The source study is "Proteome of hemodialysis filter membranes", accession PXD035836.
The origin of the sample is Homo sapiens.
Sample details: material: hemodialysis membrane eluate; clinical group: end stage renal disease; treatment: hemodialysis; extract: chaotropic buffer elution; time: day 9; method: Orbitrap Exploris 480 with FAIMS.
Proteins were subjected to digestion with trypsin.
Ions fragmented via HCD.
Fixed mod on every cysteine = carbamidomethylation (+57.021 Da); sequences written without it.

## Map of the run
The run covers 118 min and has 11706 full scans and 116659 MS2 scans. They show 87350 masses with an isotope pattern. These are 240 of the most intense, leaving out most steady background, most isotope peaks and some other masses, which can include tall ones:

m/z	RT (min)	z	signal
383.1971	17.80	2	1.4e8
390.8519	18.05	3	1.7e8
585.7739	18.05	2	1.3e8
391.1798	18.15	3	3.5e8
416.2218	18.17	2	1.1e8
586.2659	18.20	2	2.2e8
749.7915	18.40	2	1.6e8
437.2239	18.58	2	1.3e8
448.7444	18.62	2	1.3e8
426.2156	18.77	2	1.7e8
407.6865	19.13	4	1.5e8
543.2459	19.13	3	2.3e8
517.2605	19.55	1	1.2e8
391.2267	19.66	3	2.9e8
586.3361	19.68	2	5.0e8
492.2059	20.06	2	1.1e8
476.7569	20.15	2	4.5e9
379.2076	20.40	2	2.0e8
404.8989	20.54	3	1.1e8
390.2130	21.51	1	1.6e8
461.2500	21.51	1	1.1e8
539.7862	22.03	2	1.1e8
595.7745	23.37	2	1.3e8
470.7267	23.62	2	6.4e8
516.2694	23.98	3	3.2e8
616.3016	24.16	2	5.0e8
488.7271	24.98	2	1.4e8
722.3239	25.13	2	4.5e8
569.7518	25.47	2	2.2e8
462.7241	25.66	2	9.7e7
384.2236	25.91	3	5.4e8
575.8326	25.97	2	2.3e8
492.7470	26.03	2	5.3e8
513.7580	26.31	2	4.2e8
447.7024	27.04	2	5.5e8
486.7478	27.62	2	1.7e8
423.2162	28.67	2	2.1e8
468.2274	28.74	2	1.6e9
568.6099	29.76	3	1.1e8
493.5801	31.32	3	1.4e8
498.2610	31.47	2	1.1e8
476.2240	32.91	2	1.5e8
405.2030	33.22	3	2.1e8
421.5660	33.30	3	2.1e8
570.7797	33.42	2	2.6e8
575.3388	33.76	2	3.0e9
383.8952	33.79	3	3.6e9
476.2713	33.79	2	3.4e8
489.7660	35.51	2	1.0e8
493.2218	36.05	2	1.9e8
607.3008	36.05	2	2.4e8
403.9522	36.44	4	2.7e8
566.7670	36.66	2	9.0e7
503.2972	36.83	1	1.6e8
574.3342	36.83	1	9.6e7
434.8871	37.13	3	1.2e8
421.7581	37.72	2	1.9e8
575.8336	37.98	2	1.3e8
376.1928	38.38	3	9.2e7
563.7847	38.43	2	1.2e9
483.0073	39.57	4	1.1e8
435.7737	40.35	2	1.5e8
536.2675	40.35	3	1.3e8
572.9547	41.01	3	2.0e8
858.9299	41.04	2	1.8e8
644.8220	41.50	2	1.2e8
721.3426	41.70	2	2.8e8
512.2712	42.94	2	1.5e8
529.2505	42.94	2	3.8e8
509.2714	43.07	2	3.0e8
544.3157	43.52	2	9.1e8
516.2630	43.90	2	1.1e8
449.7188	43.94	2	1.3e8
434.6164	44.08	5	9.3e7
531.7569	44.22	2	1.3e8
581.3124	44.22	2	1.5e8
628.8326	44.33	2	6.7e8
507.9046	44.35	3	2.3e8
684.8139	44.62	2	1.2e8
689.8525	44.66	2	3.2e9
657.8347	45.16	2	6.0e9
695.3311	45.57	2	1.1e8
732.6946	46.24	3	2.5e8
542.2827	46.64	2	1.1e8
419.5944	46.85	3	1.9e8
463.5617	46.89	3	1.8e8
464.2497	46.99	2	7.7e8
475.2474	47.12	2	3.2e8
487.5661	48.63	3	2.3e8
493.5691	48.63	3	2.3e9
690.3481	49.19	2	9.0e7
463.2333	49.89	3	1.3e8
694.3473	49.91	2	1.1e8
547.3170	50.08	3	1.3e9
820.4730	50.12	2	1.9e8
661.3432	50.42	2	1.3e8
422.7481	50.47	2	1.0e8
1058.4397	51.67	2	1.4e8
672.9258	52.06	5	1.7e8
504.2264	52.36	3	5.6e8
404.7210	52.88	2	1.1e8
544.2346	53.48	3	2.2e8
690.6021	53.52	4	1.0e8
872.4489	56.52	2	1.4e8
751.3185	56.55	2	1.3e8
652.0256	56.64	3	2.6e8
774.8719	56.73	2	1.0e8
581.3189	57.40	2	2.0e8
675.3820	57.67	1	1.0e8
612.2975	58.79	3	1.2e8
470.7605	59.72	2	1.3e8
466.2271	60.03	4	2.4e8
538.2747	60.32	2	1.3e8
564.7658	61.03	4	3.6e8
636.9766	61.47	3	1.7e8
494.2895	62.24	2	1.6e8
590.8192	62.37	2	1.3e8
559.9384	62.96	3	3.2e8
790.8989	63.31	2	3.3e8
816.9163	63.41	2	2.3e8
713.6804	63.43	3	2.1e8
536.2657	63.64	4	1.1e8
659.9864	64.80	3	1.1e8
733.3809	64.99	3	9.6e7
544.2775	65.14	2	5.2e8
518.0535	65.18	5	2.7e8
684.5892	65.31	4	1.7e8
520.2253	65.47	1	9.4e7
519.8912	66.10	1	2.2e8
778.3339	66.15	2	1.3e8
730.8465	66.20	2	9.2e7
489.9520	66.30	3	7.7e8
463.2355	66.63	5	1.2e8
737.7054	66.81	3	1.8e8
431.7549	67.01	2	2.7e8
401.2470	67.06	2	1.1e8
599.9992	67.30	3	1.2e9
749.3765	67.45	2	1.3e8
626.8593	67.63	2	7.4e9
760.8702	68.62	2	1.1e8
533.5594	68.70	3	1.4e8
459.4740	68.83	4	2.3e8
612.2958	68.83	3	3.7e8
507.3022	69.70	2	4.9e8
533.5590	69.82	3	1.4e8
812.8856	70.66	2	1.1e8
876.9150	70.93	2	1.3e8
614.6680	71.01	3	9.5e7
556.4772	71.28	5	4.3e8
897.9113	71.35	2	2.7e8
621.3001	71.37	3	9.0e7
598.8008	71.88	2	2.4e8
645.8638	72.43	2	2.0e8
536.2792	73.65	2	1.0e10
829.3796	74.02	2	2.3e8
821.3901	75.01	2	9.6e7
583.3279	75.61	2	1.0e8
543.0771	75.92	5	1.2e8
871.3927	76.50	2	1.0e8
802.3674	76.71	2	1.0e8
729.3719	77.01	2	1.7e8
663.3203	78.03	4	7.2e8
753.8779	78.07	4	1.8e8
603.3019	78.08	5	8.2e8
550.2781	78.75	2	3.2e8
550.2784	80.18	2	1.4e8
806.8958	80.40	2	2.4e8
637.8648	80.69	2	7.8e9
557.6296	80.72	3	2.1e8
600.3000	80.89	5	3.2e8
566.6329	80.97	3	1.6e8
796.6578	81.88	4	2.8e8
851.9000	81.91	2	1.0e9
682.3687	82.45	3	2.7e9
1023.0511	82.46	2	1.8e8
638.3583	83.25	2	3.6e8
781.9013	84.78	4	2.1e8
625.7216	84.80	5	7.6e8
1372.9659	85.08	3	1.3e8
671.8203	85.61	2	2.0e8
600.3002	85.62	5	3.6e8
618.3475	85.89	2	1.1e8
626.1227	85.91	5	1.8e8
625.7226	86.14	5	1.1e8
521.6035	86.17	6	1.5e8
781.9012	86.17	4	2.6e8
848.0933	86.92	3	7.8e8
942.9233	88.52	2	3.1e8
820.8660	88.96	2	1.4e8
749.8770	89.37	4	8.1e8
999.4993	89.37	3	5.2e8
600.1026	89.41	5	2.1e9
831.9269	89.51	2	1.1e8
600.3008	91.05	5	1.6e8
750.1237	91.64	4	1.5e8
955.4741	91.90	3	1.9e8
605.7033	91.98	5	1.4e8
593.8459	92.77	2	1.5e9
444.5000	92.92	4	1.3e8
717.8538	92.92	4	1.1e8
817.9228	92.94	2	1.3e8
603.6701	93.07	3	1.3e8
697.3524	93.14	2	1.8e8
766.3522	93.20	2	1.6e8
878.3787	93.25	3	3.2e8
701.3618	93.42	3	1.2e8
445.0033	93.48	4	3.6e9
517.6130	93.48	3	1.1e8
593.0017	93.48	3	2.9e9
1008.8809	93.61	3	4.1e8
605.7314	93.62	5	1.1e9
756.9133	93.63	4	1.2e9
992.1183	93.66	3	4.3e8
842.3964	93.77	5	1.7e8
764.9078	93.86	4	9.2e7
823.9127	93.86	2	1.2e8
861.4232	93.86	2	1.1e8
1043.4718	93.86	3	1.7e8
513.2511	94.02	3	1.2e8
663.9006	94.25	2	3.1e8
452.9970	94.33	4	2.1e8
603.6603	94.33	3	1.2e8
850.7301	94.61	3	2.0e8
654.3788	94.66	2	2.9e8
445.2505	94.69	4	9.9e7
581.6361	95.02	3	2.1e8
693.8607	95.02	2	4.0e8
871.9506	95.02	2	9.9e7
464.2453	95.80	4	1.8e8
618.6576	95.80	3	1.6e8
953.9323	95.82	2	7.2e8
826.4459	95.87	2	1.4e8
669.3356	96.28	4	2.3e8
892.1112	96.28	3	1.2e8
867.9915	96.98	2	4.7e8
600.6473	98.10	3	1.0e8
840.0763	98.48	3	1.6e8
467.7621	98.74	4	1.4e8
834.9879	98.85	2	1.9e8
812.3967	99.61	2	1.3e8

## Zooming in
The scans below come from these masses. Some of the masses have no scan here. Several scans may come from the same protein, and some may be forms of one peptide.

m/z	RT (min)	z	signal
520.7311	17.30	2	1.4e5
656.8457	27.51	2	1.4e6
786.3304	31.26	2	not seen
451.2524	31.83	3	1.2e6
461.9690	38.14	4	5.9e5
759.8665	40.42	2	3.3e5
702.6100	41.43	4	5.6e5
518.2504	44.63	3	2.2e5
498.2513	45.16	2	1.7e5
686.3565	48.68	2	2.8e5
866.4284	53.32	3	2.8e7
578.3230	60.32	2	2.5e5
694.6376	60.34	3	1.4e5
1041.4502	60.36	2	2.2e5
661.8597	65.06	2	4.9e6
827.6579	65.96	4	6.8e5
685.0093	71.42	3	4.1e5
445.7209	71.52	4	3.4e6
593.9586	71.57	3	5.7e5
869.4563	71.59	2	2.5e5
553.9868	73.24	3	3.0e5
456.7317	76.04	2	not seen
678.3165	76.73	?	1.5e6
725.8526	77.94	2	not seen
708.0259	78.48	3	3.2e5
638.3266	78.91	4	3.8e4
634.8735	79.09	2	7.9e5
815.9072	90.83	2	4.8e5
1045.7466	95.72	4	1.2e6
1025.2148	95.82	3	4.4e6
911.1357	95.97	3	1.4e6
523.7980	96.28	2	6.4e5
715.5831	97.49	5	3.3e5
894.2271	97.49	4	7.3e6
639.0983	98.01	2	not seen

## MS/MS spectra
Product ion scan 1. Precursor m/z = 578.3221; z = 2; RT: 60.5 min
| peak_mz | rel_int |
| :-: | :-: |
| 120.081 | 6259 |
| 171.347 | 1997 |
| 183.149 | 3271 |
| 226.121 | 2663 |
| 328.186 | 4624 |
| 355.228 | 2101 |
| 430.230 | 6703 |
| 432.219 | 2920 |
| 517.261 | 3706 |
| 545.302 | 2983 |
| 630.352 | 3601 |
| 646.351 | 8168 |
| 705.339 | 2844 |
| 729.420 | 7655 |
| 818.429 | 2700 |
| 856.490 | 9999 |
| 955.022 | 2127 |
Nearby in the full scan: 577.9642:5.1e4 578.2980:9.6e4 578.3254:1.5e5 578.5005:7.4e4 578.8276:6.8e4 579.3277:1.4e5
Fragment matches:
- y4, 432.219
- y5, 545.302
- y6, 646.351
- y8, 856.490
Candidate: EGLPLTIAADR
Match confidence: probable
From: Polyunsaturated fatty acid lipoxygenase ALOX12 (ALOX12, P18054)

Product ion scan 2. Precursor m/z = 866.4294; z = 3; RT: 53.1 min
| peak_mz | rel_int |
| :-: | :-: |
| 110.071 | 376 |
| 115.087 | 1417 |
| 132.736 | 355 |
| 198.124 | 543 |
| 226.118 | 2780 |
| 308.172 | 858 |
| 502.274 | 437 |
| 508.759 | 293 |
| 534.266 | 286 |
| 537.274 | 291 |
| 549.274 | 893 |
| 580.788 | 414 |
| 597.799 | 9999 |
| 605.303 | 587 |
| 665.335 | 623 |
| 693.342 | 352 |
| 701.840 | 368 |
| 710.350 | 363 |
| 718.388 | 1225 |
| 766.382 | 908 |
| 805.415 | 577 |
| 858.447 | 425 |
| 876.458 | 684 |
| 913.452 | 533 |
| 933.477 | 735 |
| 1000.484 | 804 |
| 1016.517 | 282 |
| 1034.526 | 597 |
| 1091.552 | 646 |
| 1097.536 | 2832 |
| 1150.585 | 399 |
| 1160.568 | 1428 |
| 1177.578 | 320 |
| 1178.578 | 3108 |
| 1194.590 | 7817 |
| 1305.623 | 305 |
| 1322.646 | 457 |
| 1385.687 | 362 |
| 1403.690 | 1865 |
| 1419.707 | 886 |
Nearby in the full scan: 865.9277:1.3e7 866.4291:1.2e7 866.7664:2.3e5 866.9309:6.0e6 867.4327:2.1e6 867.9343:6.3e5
Fragment matches:
- imm. H, 110.071
- int(PQ-CO), 198.124
- int(PQ), 226.118
- b3, 308.172
- y4, 502.274
- b11-H2O²⁺, 508.759
- b5, 534.266
- b12-H2O²⁺, 537.274
- y9²⁺, 549.274
- b13-H2O²⁺, 580.788
- y10²⁺, 597.799
- b6, 605.303
- y5, 665.335
- b15-H2O²⁺, 693.342
- y12-NH3²⁺, 701.840
- y12²⁺, 710.350
- b7, 718.388
- y6, 766.382
- b8, 805.415
- b9-H2O, 858.447
- b9, 876.458
- y7, 913.452
- b10, 933.477
- y8, 1000.484
- b11-H2O, 1016.517
- b11, 1034.526
- b12, 1091.552
- y9, 1097.536
- a13, 1150.585
- b13-H2O, 1160.568
- b13, 1178.578
- y10, 1194.590
- y11-NH3, 1305.623
- y11, 1322.646
- b15-H2O, 1385.687
- b15, 1403.690
- y12, 1419.707
Candidate: LGHPEALSAGTGSPQPPSFTYAQQR
Match confidence: secure
From: Zyxin (ZYX, Q15942)

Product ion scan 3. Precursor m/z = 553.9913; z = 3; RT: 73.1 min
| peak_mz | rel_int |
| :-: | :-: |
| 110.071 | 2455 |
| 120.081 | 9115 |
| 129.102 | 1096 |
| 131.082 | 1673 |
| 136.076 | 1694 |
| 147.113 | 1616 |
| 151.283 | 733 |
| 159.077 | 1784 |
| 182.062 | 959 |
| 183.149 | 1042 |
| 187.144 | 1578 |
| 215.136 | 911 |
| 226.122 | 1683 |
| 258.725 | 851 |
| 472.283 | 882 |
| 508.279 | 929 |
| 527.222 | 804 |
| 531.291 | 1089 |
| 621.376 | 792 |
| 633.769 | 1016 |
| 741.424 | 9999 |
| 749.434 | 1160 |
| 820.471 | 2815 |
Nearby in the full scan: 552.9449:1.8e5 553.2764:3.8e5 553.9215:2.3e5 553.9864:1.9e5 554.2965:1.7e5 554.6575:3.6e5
Fragment matches:
- imm. H, 110.071
- y4, 531.291
- b6, 621.376
- y6, 741.424
- b7, 749.434
- b8, 820.471
Candidate: ALHSVLQAVPLNELR
Match confidence: probable
From: 26S proteasome non-ATPase regulatory subunit 5 (PSMD5, Q16401)

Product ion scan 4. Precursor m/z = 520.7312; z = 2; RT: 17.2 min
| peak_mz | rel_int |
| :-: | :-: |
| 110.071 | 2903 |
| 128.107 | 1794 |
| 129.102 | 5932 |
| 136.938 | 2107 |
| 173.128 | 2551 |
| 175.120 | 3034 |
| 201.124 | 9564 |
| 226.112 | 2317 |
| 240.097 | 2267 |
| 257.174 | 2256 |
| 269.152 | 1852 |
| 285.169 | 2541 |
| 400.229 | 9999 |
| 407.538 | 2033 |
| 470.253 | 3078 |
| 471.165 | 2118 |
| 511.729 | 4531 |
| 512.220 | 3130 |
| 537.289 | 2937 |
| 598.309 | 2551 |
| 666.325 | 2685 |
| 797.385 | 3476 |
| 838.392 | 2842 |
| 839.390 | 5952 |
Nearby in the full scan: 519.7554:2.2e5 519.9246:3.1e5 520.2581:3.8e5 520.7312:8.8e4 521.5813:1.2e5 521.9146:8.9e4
Fragment matches:
- imm. H, 110.071
- y1, 175.120
- y4²⁺, 269.152
- y2-H2O, 285.169
- y3, 400.229
- p-H2O²⁺, 511.729
- p-NH3²⁺, 512.220
- y4, 537.289
- y5, 666.325
- y6, 797.385
Candidate: QDMEHPQR
Match confidence: secure
From: Zyxin (ZYX, Q15942)

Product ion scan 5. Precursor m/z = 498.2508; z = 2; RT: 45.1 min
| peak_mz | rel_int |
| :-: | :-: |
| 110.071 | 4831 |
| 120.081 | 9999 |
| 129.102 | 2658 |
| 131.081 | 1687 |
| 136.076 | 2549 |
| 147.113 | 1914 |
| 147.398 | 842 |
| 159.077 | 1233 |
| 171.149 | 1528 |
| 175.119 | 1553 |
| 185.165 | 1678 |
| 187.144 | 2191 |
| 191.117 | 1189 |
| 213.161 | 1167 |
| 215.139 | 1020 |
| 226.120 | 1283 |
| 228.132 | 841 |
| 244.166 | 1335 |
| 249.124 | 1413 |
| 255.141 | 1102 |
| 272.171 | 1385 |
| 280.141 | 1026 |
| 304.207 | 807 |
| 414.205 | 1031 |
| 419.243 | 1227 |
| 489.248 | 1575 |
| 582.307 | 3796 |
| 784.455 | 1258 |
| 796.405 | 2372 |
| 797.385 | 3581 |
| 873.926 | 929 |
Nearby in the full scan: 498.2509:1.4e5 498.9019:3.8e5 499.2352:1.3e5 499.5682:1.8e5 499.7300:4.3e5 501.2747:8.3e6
Fragment matches:
- imm. F, 120.081
- imm. Y, 136.076
- y1, 175.119
- y2-NH3, 255.141
- y2, 272.171
- b4, 414.205
- y3, 419.243
- p-H2O²⁺, 489.248
- y4, 582.307
- y6, 796.405
Candidate: QADVYFPR
Match confidence: secure
From: Galectin-related protein (LGALSL, Q3ZCW2)

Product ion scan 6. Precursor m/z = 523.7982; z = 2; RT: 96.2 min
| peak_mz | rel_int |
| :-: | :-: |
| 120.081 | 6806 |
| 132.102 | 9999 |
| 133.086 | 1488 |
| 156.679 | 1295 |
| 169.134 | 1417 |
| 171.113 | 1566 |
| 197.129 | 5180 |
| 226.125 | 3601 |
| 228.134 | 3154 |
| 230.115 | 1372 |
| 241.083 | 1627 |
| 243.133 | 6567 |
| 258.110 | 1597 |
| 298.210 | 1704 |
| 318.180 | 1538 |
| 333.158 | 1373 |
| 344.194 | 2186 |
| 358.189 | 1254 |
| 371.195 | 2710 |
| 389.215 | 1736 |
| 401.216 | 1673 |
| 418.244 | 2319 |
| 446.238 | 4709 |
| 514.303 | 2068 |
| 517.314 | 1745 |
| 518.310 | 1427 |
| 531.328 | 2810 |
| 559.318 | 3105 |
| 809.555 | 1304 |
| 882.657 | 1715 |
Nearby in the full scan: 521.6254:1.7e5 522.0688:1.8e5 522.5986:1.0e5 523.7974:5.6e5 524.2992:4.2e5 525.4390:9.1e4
Fragment matches:
- imm. F, 120.081
- y1, 132.102
- b2, 171.113
- int(VQ), 228.134
- int(QE-CO), 230.115
- y2-H2O, 243.133
- int(QE), 258.110
- b3, 318.180
- int(GFAG), 333.158
- y3-H2O, 371.195
- b4, 389.215
- a5, 418.244
- b5, 446.238
- a6, 531.328
- b6, 559.318
Candidate: LGFAGLVQEI
Match confidence: secure
From: T-complex protein 1 subunit epsilon (CCT5, P48643)

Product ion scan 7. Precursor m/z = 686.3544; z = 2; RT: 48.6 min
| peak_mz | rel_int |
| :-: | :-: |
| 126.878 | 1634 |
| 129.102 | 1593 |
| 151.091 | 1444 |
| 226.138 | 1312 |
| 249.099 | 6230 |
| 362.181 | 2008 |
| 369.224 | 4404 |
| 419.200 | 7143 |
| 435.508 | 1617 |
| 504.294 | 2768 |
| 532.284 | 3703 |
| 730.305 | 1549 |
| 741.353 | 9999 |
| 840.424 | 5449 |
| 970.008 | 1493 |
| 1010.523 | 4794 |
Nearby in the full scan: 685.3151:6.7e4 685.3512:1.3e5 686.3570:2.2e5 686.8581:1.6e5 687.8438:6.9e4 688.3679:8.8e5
Fragment matches:
- b2, 249.099
- b3, 362.181
- y3, 369.224
- b4, 419.200
- a5, 504.294
- b5, 532.284
- y7, 741.353
- y8, 840.424
- y10, 1010.523
Candidate: [Gln->pyro-Glu]-QHLGLVGGEEPPR
Match confidence: secure
From: Platelet glycoprotein V (GP5, P40197)

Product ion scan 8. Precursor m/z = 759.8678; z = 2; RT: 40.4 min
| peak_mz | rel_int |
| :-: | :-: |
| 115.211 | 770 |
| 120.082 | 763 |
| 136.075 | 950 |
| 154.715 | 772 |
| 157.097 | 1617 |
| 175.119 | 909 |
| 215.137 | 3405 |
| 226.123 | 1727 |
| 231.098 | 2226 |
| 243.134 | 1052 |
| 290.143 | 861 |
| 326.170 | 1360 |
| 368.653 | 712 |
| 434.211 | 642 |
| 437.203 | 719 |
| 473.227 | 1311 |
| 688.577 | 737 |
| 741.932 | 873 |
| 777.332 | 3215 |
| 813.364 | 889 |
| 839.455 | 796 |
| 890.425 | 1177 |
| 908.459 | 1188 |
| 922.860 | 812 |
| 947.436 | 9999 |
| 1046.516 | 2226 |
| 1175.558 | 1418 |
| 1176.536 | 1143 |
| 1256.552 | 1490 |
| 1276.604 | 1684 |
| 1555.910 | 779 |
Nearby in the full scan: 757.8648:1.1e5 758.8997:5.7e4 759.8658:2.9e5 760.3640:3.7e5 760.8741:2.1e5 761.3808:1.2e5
Fragment matches:
- int(VG), 157.097
- y1, 175.119
- a2, 215.137
- int(TE), 231.098
- b2, 243.134
- y2, 290.143
- b3-H2O, 326.170
- y7-NH3²⁺, 437.203
- b4, 473.227
- y6, 777.332
- y7, 890.425
- y8, 947.436
- y9, 1046.516
- y10, 1175.558
- y11, 1276.604
Candidate: EITEVGLCQAQDR
Match confidence: secure
From: Polyunsaturated fatty acid lipoxygenase ALOX12 (ALOX12, P18054)

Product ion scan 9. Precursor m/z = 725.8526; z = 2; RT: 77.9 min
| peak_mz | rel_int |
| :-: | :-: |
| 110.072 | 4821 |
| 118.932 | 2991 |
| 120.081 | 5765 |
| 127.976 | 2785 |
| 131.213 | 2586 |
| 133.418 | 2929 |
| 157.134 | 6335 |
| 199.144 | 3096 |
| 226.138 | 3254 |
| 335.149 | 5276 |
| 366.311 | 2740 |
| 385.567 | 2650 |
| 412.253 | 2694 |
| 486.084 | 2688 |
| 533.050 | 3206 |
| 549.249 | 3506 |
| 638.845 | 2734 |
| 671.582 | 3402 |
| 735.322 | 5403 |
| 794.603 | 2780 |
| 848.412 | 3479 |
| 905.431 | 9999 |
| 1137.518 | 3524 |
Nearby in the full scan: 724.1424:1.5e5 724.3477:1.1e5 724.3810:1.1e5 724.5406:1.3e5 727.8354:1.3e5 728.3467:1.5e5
Fragment matches:
- a2, 157.134
- y2, 335.149
- y4, 549.249
- y5, 735.322
- y6, 848.412
- y7, 905.431
- y9, 1137.518
Candidate: ALETMGLWVDCR
Match confidence: probable
From: Platelet glycoprotein IX (GP9, P14770)

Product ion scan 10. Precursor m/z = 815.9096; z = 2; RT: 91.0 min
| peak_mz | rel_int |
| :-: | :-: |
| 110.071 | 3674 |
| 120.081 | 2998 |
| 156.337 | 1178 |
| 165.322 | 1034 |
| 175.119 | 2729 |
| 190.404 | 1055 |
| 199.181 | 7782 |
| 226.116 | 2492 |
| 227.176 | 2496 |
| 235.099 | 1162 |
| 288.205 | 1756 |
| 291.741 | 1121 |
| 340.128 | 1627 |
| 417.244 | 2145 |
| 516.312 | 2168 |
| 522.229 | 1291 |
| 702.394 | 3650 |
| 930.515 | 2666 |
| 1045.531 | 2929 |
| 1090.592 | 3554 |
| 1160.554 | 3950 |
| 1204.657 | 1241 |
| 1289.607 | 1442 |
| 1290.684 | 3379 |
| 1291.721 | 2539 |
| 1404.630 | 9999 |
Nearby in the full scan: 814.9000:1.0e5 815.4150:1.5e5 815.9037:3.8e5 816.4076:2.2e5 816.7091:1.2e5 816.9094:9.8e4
Fragment matches:
- y1, 175.119
- a2, 199.181
- b2, 227.176
- y2, 288.205
- y3, 417.244
- y4, 516.312
- y5, 702.394
- y7, 930.515
- y8, 1045.531
- y9, 1160.554
- y10, 1289.607
- y11, 1404.630
Candidate: LLDEDDDLWVELR
Match confidence: probable
From: Syntaxin-binding protein 2 (STXBP2, Q15833)

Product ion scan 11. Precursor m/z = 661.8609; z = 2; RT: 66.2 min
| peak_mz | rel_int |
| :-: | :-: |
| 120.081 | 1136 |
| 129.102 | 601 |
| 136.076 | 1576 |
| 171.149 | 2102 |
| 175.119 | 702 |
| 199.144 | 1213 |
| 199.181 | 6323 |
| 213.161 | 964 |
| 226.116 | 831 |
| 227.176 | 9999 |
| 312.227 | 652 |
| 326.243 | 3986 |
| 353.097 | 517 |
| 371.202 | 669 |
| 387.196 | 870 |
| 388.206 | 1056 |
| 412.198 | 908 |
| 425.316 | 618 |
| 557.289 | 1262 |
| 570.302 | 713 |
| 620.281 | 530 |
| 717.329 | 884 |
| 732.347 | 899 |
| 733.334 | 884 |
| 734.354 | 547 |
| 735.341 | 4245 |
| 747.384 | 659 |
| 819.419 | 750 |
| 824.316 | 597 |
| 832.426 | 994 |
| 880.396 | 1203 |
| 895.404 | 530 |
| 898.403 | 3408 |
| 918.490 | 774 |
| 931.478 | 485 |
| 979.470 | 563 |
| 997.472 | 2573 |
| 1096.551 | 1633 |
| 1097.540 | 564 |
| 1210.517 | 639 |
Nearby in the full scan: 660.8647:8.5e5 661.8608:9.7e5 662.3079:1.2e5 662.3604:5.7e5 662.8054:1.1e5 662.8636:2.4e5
Fragment matches:
- y1, 175.119
- a2, 199.181
- int(LV), 213.161
- b2, 227.176
- b3, 326.243
- y3-NH3, 412.198
- y7-H2O, 979.470
- y7, 997.472
- y8, 1096.551
Candidate: LLVHQRM[Oxidation]H[Oxidation]TR
Match confidence: outside chance
Alternative assignments: LLVH[Oxidation]QRM[Oxidation]HTR [outside chance]
The fragments leave the site open.
From: Zinc finger protein 268 (ZNF268, Q14587), if the peptide is right

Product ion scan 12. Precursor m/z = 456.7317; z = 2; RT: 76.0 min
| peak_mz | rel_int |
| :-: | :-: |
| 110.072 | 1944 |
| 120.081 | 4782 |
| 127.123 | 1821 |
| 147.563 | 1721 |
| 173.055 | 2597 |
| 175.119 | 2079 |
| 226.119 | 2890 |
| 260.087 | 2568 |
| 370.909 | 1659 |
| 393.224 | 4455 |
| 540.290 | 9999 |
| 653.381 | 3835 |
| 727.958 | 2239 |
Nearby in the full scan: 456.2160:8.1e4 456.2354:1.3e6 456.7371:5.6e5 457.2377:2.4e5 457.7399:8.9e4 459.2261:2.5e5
Fragment matches:
- imm. H, 110.072
- b2, 173.055
- y1, 175.119
- b3, 260.087
- y4, 540.290
- y5, 653.381
Candidate: DGSLHLDR
Match confidence: secure
From: Hemicentin-2 (HMCN2, Q8NDA2)

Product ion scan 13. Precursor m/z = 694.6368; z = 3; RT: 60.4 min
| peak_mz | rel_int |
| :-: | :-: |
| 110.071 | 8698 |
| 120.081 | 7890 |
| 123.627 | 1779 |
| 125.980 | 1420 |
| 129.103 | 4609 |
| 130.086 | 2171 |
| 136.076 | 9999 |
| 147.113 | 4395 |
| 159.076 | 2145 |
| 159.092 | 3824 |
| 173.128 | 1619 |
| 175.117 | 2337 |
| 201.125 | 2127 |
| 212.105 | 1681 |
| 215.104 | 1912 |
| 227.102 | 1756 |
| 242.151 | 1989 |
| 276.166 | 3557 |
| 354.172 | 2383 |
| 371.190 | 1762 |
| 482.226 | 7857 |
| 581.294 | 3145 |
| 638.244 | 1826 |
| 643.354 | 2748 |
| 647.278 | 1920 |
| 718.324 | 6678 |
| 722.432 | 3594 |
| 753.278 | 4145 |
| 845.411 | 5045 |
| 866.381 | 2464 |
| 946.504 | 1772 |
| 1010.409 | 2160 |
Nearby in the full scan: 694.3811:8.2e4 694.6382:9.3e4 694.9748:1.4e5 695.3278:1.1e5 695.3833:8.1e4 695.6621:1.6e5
Fragment matches:
- imm. F, 120.081
- y1, 175.117
- y2, 276.166
- y5, 638.244
- b5, 647.278
- b6, 718.324
- y6, 753.278
- y7, 866.381
- y9, 1010.409
Candidate: CPELFAPEQGSLDCSDTR
Match confidence: probable
From: P-selectin (SELP, P16109)

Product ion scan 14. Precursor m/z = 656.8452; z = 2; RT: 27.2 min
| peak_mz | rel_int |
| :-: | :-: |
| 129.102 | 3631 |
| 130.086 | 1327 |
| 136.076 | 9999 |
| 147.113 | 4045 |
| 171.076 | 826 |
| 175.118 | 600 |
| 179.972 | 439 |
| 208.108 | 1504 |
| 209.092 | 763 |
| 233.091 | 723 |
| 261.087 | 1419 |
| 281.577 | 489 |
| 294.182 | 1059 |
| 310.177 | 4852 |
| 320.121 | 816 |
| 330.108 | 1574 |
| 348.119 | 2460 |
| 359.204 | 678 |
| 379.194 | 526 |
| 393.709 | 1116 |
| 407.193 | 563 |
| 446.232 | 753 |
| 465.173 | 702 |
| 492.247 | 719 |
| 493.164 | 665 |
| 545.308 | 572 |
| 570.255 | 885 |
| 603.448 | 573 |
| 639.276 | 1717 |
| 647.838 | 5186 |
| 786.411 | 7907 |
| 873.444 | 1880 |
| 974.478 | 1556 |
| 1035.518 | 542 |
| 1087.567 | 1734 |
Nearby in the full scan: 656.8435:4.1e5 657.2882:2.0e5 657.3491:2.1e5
Fragment matches:
- y1, 175.118
- b2-H2O, 208.108
- b2-NH3, 209.092
- y3, 359.204
- y8²⁺, 393.709
- y4, 446.232
- y5, 545.308
- p-H2O²⁺, 647.838
- y8, 786.411
- y9, 873.444
- y10, 974.478
- y11, 1087.567
Candidate: QPLTSPGSVSPSR
Match confidence: secure
From: Dematin (DMTN, Q08495)

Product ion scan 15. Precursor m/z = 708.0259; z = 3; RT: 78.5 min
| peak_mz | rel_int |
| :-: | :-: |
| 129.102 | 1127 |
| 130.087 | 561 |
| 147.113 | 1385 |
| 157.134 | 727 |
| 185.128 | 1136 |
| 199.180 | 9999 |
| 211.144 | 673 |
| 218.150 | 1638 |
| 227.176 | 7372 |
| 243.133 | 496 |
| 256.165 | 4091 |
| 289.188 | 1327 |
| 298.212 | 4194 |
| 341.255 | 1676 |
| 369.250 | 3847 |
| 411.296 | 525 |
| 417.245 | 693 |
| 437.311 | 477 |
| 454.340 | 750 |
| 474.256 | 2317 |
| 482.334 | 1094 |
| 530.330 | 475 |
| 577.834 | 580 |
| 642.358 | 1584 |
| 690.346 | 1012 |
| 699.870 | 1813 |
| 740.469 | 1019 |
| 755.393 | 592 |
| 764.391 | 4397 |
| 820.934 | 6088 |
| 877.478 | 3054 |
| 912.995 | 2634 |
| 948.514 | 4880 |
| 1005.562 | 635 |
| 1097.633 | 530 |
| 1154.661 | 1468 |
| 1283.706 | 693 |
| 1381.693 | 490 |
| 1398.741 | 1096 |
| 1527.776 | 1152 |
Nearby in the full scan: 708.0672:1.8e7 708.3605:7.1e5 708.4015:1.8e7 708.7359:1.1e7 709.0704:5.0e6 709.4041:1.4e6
Fragment matches: no ion series assigned
Candidate: no confident match

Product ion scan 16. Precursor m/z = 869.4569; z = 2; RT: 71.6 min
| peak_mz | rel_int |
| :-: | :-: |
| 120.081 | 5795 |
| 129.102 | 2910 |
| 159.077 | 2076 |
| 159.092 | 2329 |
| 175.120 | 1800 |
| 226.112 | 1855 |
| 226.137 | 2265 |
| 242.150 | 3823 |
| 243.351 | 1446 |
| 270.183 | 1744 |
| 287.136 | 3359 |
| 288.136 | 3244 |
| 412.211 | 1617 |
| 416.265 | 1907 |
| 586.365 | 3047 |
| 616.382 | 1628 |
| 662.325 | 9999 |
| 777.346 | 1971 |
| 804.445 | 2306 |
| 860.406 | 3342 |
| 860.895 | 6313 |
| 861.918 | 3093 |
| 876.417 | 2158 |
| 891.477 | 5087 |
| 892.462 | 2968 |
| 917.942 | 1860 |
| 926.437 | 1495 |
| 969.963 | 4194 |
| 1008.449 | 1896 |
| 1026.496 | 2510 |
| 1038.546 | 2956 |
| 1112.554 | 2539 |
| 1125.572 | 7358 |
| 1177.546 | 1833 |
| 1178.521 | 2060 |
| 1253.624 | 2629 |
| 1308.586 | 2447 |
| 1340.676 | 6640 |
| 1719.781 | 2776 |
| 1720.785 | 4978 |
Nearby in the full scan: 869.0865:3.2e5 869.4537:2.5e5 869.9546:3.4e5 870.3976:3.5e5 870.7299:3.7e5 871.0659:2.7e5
Fragment matches:
- imm. F, 120.081
- a2, 129.102
- y1, 175.120
- int(LQ), 242.150
- b3, 270.183
- y3, 416.265
- y5, 616.382
- y12-NH3²⁺, 662.325
- y7, 804.445
- y8, 891.477
- y9, 1038.546
- y10, 1125.572
- y12, 1340.676
Candidate: GVLQSQSFSGMTVLQR
Match confidence: secure
From: Platelet glycoprotein V (GP5, P40197)

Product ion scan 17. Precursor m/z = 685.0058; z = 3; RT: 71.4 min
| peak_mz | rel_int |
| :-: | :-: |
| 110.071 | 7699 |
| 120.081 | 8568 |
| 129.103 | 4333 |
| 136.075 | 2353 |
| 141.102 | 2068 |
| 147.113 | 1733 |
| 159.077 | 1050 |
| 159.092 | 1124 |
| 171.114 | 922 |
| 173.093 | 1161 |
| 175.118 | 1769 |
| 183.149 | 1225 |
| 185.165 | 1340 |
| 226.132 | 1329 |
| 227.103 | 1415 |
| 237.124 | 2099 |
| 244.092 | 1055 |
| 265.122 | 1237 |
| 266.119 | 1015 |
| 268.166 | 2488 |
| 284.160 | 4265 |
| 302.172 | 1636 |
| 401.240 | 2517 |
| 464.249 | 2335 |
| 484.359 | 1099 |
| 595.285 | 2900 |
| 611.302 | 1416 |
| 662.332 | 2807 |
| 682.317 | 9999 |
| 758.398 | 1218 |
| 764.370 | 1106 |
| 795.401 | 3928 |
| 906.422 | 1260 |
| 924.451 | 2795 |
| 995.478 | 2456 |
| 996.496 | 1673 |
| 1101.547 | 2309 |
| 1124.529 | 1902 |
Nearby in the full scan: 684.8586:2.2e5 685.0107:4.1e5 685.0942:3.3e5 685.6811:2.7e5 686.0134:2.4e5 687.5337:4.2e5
Fragment matches:
- int(LG), 171.114
- int(AT), 173.093
- y1, 175.118
- int(GEG), 244.092
- b3-H2O, 284.160
- b3, 302.172
- b4, 401.240
- y4, 464.249
- y5, 595.285
- y6, 682.317
- y7, 795.401
- y8-H2O, 906.422
- y8, 924.451
- y9, 995.478
- y10, 1124.529
Candidate: STLVLGEGATEAEISMTSTR
Match confidence: secure
From: Protein AMBP (AMBP, P02760)

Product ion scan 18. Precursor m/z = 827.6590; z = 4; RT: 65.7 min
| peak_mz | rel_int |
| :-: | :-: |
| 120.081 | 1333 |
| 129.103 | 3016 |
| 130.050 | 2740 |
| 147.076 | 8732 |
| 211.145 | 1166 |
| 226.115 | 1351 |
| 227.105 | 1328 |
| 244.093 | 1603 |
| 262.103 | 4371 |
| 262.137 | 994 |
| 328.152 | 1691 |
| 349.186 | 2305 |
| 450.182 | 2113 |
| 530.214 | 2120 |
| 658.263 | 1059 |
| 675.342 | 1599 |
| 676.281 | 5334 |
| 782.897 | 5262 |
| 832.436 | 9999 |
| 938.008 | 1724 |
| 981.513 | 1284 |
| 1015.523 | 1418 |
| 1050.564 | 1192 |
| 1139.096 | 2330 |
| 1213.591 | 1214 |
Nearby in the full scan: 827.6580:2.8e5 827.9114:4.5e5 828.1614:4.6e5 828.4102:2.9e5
Fragment matches:
- y1-NH3, 130.050
- y1, 147.076
- int(PL), 211.145
- int(PE), 227.105
- y2-H2O, 244.093
- y2, 262.103
- int(PET), 328.152
- y4, 450.182
- y6-H2O, 658.263
- y6, 676.281
- b15²⁺, 782.897
- b16²⁺, 832.436
- b20-H2O²⁺, 1015.523
Candidate: KSPSDVKPLPSPDTDVPLSSVEIENPETSDQ
Match confidence: uncertain
From: Glycophorin-A (GYPA, P02724), if the peptide is right

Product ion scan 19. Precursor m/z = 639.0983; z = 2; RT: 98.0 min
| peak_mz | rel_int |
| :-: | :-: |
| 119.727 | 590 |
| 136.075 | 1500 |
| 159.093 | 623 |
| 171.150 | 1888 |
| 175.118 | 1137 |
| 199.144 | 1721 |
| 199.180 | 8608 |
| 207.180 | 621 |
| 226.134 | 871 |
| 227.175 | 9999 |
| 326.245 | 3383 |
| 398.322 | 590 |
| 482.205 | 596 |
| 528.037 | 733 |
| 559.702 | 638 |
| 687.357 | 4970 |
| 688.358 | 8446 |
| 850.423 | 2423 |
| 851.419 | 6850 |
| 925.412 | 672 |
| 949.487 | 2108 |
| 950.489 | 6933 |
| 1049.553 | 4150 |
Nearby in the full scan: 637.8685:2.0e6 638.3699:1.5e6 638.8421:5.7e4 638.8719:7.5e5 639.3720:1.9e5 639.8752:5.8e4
Fragment matches: no ion series assigned
Candidate: unassigned

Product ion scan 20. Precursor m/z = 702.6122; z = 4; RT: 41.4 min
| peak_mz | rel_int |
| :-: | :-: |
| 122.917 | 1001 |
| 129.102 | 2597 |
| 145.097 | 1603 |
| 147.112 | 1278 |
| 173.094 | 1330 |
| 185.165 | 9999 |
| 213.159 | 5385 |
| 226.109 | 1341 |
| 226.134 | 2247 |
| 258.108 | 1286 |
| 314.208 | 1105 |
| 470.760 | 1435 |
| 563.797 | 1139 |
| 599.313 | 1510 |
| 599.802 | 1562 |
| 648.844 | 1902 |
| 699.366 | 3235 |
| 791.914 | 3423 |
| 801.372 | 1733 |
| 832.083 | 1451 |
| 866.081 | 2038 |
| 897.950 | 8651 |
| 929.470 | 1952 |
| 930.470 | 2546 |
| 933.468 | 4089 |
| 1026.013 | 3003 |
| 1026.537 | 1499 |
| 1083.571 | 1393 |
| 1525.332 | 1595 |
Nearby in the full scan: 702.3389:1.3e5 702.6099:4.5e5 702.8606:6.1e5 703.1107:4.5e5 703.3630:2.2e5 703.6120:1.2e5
Fragment matches:
- int(TA-CO), 145.097
- int(TA), 173.094
- a2, 185.165
- b2, 213.159
- int(QE), 258.108
- b3, 314.208
- y8²⁺, 470.760
- y10²⁺, 563.797
- y11²⁺, 599.313
- y12²⁺, 648.844
- y13²⁺, 699.366
- y15²⁺, 791.914
- y17²⁺, 897.950
- y18²⁺, 933.468
- y20²⁺, 1026.013
Candidate: IVTAQENGKAPDGQTVAGEVMGPQRPR picked at isotope +1
Match confidence: uncertain
Alternative assignments: IVTAQEN[Deamidated]GKAPDGQTVAGEVMGPQRPR [outside chance]
A deamidated peptide is hard to tell from a heavier isotope of the unmodified one.
From: WD repeat-containing protein 44 (WDR44, Q5JSH3)

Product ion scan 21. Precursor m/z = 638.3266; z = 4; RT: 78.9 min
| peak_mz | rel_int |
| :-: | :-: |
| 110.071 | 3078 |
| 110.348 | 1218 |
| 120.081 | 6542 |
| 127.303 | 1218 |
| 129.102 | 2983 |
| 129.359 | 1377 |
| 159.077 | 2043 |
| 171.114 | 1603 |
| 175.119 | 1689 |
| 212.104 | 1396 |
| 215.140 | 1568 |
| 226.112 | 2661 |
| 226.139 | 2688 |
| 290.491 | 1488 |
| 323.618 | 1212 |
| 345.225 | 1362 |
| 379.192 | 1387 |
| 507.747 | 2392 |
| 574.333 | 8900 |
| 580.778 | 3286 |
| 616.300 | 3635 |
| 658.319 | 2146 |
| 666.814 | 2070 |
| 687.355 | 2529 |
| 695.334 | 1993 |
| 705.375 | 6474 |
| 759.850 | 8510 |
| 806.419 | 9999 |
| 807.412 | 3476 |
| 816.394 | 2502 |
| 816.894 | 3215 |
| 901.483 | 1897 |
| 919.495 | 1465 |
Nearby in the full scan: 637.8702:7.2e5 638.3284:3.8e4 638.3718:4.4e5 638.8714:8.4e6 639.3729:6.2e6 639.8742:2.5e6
Fragment matches:
- imm. H, 110.071
- imm. F, 120.081
- int(TG), 159.077
- int(VA), 171.114
- y1, 175.119
- int(LT), 215.140
- y3, 345.225
- y5, 574.333
- b9²⁺, 580.778
- b10²⁺, 616.300
- b11-NH3²⁺, 658.319
- b11²⁺, 666.814
- y6-H2O, 687.355
- b12²⁺, 695.334
- y6, 705.375
- b13²⁺, 759.850
- y7, 806.419
- b14²⁺, 816.394
- b14²⁺ iso1, 816.894
- y8-H2O, 901.483
- y8, 919.495
Candidate: FRQESHVEFATGELLTMTQVAR
Match confidence: secure
From: Hemicentin-2 (HMCN2, Q8NDA2)

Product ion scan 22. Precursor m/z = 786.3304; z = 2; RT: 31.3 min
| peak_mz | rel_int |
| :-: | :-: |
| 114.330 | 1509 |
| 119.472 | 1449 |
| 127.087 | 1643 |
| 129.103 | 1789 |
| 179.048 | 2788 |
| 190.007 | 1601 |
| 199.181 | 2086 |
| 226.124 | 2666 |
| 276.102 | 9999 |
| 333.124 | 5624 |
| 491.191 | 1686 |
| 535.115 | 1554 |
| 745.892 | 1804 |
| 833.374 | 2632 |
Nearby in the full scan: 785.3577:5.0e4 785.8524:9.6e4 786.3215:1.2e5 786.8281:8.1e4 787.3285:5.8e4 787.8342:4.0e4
Fragment matches:
- y1, 179.048
- y2, 276.102
- y3, 333.124
- y5, 491.191
Candidate: KEDSCQLGYSAGPC
Match confidence: probable
From: Protein AMBP (AMBP, P02760)

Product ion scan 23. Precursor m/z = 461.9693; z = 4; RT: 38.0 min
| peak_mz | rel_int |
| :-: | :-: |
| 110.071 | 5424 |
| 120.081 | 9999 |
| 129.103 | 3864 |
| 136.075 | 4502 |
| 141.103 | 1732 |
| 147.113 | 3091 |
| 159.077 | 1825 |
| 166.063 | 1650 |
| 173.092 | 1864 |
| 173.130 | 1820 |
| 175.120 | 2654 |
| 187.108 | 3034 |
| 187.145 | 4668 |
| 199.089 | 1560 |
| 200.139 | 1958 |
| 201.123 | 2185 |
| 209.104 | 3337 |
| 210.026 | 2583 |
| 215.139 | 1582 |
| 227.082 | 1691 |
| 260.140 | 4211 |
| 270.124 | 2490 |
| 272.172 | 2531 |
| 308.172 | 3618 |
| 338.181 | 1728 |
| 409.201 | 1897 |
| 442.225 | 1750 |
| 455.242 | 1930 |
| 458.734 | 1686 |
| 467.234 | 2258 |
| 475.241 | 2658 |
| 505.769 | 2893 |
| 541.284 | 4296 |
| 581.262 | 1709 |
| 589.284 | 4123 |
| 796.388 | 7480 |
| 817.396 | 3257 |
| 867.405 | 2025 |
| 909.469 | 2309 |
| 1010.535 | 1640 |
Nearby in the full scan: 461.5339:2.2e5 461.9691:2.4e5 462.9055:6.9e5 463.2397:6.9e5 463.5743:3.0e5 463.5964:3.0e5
Fragment matches:
- imm. H, 110.071
- imm. Y, 136.075
- y1, 175.120
- a2, 200.139
- y2, 338.181
- y6²⁺, 409.201
- y7²⁺, 458.734
- y3, 475.241
- y4, 589.284
- y6, 817.396
Candidate: NLDRDAEDVDLNHYR
Match confidence: probable
From: Protein phosphatase 1 regulatory subunit 7 (PPP1R7, Q15435)

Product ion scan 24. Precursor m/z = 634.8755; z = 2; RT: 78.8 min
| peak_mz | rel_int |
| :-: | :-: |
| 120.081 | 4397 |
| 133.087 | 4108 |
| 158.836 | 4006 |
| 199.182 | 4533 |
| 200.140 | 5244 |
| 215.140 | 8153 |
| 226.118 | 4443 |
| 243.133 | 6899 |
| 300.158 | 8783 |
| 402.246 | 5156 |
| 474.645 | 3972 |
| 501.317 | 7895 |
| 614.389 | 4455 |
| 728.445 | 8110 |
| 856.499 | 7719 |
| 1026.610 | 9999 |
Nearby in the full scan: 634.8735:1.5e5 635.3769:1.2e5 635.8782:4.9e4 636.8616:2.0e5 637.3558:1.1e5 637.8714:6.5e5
Fragment matches:
- a2, 215.140
- b2, 243.133
- b3, 300.158
- y3, 402.246
- y4, 501.317
- y5, 614.389
- y6, 728.445
- y7, 856.499
- y9, 1026.610
Candidate: IEGLQNLVNLR
Match confidence: probable
From: Protein phosphatase 1 regulatory subunit 7 (PPP1R7, Q15435)

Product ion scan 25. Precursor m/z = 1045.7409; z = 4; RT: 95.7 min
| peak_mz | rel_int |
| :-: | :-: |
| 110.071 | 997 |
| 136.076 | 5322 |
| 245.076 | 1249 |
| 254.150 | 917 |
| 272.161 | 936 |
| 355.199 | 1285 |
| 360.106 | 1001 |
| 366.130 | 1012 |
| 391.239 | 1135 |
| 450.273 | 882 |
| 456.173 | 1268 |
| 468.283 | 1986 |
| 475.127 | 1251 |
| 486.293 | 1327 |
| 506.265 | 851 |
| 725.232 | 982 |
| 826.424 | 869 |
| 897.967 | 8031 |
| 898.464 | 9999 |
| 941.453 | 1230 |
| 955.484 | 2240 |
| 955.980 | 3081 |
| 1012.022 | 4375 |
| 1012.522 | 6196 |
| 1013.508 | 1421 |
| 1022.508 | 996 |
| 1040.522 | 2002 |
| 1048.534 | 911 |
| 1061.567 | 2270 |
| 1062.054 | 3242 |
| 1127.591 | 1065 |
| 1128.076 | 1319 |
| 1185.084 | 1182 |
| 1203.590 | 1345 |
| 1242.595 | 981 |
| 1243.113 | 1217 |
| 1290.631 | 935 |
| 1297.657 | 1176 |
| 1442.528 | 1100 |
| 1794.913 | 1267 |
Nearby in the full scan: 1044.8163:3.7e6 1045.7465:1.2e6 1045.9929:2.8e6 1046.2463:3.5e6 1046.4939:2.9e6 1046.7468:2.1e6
Fragment matches:
- imm. H, 110.071
- imm. Y, 136.076
- int(DE), 245.076
- b3-H2O, 254.150
- b3, 272.161
- int(DED), 360.106
- int(SYD), 366.130
- y3, 391.239
- int(PDGAD), 456.173
- b5-H2O, 468.283
- b5, 486.293
- y4, 506.265
- b9, 826.424
- y16²⁺, 897.967
- y16²⁺ iso1, 898.464
- b10, 941.453
- y17²⁺, 955.484
- y17²⁺ iso1, 955.980
- y18²⁺, 1012.022
- y18²⁺ iso1, 1012.522
- b11-H2O, 1022.508
- b11, 1040.522
- y19²⁺, 1061.567
- b12, 1203.590
- b13, 1290.631
- y11, 1297.657
- y16, 1794.913
Candidate: LGTITPDGADVYSYDEDDMVLDPSLAEHLSHFGIDMLK
Match confidence: probable
From: Ubiquitin carboxyl-terminal hydrolase 5 (USP5, P45974)

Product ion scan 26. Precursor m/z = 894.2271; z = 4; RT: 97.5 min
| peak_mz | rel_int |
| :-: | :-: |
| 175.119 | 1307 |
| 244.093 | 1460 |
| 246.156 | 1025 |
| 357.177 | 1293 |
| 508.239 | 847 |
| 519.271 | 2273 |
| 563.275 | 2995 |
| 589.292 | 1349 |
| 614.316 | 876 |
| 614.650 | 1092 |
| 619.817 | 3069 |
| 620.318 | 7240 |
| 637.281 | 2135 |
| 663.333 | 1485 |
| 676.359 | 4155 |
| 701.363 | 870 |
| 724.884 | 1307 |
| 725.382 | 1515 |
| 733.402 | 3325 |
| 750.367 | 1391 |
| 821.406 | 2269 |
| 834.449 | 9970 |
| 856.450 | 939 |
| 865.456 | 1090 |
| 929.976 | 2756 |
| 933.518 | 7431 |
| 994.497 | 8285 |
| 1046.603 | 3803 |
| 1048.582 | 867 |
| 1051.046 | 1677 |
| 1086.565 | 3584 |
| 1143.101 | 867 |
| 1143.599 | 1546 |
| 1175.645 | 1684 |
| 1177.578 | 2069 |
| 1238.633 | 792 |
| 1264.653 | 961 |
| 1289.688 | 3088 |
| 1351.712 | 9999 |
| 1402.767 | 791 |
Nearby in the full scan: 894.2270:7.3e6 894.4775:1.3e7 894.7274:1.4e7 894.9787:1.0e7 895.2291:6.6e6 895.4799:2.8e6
Fragment matches:
- y1, 175.119
- int(NE), 244.093
- y2, 246.156
- int(LNE), 357.177
- int(PPPSE), 508.239
- y4, 519.271
- b10²⁺, 563.275
- b11²⁺, 619.817
- y5, 620.318
- int(PPPSEE), 637.281
- b12²⁺, 676.359
- b13²⁺, 724.884
- b13²⁺ iso1, 725.382
- y6, 733.402
- y7, 834.449
- b16-H2O²⁺, 856.450
- b16²⁺, 865.456
- b17²⁺, 929.976
- y8, 933.518
- b18²⁺, 994.497
- y9, 1046.603
- b19²⁺, 1051.046
- b20²⁺, 1086.565
- b21²⁺, 1143.101
- b21²⁺ iso1, 1143.599
- y10, 1175.645
- b11, 1238.633
- b23²⁺, 1264.653
- y11, 1289.688
- b12, 1351.712
- y12, 1402.767
Candidate: SGNTFRPEVHLLPPPSEELALNELVTLTCLAR
Match confidence: secure
From: Immunoglobulin heavy constant alpha 1 (IGHA1, P01876) (or a close relative)

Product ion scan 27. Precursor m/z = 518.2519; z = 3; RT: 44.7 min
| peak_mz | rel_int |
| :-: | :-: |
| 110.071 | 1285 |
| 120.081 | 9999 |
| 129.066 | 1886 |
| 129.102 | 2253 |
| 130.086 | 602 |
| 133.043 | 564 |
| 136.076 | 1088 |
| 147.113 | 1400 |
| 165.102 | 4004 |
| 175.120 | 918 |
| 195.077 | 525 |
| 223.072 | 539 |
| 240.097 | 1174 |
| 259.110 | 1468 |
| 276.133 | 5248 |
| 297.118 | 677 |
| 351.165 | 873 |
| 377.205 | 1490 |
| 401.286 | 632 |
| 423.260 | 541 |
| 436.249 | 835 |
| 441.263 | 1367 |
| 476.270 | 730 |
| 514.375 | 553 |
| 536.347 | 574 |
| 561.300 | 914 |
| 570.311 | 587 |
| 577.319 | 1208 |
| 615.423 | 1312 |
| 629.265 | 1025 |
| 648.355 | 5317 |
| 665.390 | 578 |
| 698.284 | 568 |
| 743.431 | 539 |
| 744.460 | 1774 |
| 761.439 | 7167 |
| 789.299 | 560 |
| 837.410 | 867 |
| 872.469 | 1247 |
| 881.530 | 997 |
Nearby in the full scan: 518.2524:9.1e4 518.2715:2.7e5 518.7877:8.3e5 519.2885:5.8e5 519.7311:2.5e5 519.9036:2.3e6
Fragment matches:
- y1-H2O, 129.102
- y1-NH3, 130.086
- imm. C(cam), 133.043
- imm. Y, 136.076
- y1, 147.113
- y3, 423.260
- y4, 536.347
- b5, 629.265
- y5-NH3, 648.355
- y5, 665.390
- b6, 789.299
Candidate: RNNEDCVEIYIK
Match confidence: secure
From: P-selectin (SELP, P16109)

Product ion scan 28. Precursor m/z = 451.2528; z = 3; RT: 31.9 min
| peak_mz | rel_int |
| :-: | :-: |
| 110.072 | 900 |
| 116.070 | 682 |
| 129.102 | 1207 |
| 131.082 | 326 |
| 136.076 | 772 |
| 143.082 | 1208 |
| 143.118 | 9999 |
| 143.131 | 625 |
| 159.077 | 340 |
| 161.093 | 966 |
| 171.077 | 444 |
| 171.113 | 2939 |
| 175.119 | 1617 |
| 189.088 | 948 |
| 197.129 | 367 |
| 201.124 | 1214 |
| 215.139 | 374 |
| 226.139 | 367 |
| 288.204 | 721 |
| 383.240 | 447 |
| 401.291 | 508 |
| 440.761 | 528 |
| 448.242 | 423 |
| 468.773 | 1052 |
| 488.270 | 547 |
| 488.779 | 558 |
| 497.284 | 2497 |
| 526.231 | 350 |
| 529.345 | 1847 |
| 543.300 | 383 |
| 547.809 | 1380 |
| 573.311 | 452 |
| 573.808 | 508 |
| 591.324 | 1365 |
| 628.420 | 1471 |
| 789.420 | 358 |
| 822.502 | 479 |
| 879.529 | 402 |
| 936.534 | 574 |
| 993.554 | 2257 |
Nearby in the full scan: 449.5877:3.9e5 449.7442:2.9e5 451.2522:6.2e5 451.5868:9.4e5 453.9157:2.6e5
Fragment matches:
- imm. H, 110.072
- int(TG-CO), 131.082
- a2, 143.118
- int(TG), 159.077
- int(ST-CO), 161.093
- int(ST-H2O), 171.077
- b2, 171.113
- y1, 175.119
- int(ST), 189.088
- y2, 288.204
- y6²⁺, 383.240
- y3, 401.291
- y9²⁺, 468.773
- y10-NH3²⁺, 488.779
- y10²⁺, 497.284
- y4, 529.345
- y11²⁺, 547.809
- y12²⁺, 591.324
- y5, 628.420
- y7, 822.502
- y8, 879.529
- y9, 936.534
- y10, 993.554
Candidate: AVSTGGGGHVQLLR
Match confidence: secure
From: Polyunsaturated fatty acid lipoxygenase ALOX12 (ALOX12, P18054)

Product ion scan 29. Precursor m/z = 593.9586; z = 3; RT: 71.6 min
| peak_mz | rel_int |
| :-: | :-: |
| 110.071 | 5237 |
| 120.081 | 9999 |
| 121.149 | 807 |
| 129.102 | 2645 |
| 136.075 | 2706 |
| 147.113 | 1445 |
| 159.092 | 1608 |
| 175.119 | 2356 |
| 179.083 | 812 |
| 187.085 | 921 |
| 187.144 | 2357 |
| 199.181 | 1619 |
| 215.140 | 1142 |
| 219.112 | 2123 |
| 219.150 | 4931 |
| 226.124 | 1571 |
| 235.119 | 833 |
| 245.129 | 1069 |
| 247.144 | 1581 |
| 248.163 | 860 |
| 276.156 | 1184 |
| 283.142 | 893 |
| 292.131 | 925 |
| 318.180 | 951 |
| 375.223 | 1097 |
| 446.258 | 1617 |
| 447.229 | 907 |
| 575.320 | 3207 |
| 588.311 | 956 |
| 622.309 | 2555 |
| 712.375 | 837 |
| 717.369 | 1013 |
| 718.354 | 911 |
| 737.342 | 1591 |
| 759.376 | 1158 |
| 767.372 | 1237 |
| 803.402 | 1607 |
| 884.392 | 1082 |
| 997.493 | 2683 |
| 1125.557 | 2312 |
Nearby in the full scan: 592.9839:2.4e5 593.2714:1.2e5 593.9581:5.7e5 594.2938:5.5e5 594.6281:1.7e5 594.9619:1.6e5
Fragment matches:
- imm. H, 110.071
- imm. F, 120.081
- imm. Y, 136.075
- y1, 175.119
- a2, 219.150
- b2, 247.144
- y4, 622.309
- y5, 737.342
- y12²⁺, 767.372
- y6, 884.392
- y7, 997.493
- y8, 1125.557
Candidate: VFVDGHQLFDFYHR
Match confidence: secure
From: Galectin-related protein (LGALSL, Q3ZCW2)

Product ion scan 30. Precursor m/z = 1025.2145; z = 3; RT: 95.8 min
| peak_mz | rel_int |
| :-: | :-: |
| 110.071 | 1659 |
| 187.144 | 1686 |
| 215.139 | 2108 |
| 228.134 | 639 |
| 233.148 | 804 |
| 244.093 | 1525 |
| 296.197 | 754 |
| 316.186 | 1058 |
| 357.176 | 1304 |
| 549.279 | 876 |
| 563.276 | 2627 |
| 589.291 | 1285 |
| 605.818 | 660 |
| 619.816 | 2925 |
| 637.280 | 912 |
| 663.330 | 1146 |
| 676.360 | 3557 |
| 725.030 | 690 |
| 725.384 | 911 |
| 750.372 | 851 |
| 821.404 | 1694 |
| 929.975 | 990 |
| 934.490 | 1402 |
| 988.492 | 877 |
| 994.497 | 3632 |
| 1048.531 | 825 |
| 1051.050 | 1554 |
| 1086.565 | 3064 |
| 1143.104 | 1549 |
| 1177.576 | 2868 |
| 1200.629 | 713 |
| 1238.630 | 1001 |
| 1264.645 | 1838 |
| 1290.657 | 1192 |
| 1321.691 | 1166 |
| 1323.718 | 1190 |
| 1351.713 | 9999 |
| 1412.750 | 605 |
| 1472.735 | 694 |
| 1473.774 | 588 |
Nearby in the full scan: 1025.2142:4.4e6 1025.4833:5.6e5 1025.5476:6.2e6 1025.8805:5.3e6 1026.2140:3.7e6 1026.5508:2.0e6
Against scan 26, the neutral mass is about 500.26 Da lighter. Shared peaks include that scan's b12, b12²⁺, b17²⁺, b18²⁺, b19²⁺, b20²⁺, b21²⁺ and b23²⁺. Moved by the same mass: scan 26's y6 to 233.148 (y2 here).
Fragment matches:
- imm. H, 110.071
- y2-H2O, 215.139
- int(LN), 228.134
- y2, 233.148
- int(NE), 244.093
- y3-H2O, 316.186
- int(LNE), 357.176
- b10²⁺, 563.276
- b11²⁺, 619.816
- int(PPPSEE), 637.280
- b6, 663.330
- b12²⁺, 676.360
- b17²⁺, 929.975
- b9, 988.492
- b18²⁺, 994.497
- b19²⁺, 1051.050
- b20²⁺, 1086.565
- b21²⁺, 1143.104
- b11, 1238.630
- b23²⁺, 1264.645
- a12, 1323.718
- b12, 1351.713
- b26-NH3²⁺, 1412.750
Candidate: SGNTFRPEVHLLPPPSEELALNELVTLT
Match confidence: probable
From: Immunoglobulin heavy constant alpha 1 (IGHA1, P01876) (or a close relative)

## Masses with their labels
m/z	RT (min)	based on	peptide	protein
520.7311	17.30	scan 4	QDMEHPQR	ZYX
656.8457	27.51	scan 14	QPLTSPGSVSPSR	DMTN
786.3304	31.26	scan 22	KEDSCQLGYSAGPC	AMBP
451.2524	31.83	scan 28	AVSTGGGGHVQLLR	ALOX12
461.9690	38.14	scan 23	NLDRDAEDVDLNHYR	PPP1R7
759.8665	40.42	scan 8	EITEVGLCQAQDR	ALOX12
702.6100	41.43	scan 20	IVTAQENGKAPDGQTVAGEVMGPQRPR picked at isotope +1 (uncertain)	WDR44
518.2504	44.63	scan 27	RNNEDCVEIYIK	SELP
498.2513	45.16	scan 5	QADVYFPR	LGALSL
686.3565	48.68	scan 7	[Gln->pyro-Glu]-QHLGLVGGEEPPR	GP5
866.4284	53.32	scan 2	LGHPEALSAGTGSPQPPSFTYAQQR	ZYX
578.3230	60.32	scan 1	EGLPLTIAADR	ALOX12
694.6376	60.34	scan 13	CPELFAPEQGSLDCSDTR	SELP
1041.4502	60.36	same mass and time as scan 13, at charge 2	CPELFAPEQGSLDCSDTR	SELP
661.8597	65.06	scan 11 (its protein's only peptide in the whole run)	LLVHQRM[Oxidation]H[Oxidation]TR (only a guess)	ZNF268, if the peptide is right (rests on one peptide)
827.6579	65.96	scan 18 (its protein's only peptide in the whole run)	KSPSDVKPLPSPDTDVPLSSVEIENPETSDQ (uncertain)	GYPA, if the peptide is right (rests on one peptide)
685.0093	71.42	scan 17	STLVLGEGATEAEISMTSTR	AMBP
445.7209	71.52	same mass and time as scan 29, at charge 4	VFVDGHQLFDFYHR	LGALSL
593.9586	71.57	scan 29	VFVDGHQLFDFYHR	LGALSL
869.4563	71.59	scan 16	GVLQSQSFSGMTVLQR	GP5
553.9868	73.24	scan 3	ALHSVLQAVPLNELR	PSMD5
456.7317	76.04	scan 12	DGSLHLDR	HMCN2
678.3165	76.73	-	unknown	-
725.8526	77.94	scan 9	ALETMGLWVDCR	GP9
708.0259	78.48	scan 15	unknown	-
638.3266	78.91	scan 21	FRQESHVEFATGELLTMTQVAR	HMCN2
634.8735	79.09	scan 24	IEGLQNLVNLR	PPP1R7
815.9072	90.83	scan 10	LLDEDDDLWVELR	STXBP2
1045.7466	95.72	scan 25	LGTITPDGADVYSYDEDDMVLDPSLAEHLSHFGIDMLK	USP5
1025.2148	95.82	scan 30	SGNTFRPEVHLLPPPSEELALNELVTLT	IGHA1 (or a close relative)
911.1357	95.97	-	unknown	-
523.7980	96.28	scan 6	LGFAGLVQEI	CCT5
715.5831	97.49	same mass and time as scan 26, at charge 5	SGNTFRPEVHLLPPPSEELALNELVTLTCLAR	IGHA1 (or a close relative)
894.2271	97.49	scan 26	SGNTFRPEVHLLPPPSEELALNELVTLTCLAR	IGHA1 (or a close relative)
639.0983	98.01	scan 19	unknown	-

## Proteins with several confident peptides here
- Scans 1, 8 and 28: 3 peptides of Polyunsaturated fatty acid lipoxygenase ALOX12 (ALOX12, P18054). These scans cover residues 146-156, 417-430 and 501-513 of its 663 residues.
- Scans 2 and 4: 2 peptides of Zyxin (ZYX, Q15942). These scans cover residues 296-320 and 368-375 of its 572 residues.
- Scans 5 and 29: 2 peptides of Galectin-related protein (LGALSL, Q3ZCW2). These scans cover residues 28-35 and 137-150 of its 172 residues.
- Scans 7 and 16: 2 peptides of Platelet glycoprotein V (GP5, P40197). These scans cover residues 63-78 and 438-450 of its 560 residues.
- Scans 12 and 21: 2 peptides of Hemicentin-2 (HMCN2, Q8NDA2). These scans cover residues 937-944 and 4496-4517 of its 5079 residues.
- Scans 13 and 27: 2 peptides of P-selectin (SELP, P16109). These scans cover residues 126-137 and 572-589 of its 830 residues.
- Scans 17 and 22: 2 peptides of Protein AMBP (AMBP, P02760). These scans cover residues 66-85 and 227-240 of its 352 residues.
- Scans 23 and 24: 2 peptides of Protein phosphatase 1 regulatory subunit 7 (PPP1R7, Q15435). These scans cover residues 73-87 and 245-255 of its 360 residues.
- Scans 26 and 30: 2 peptides of Immunoglobulin heavy constant alpha 1 (IGHA1, P01876). These scans cover residues 222-253 of its 398 residues. Each could also come from a close relative.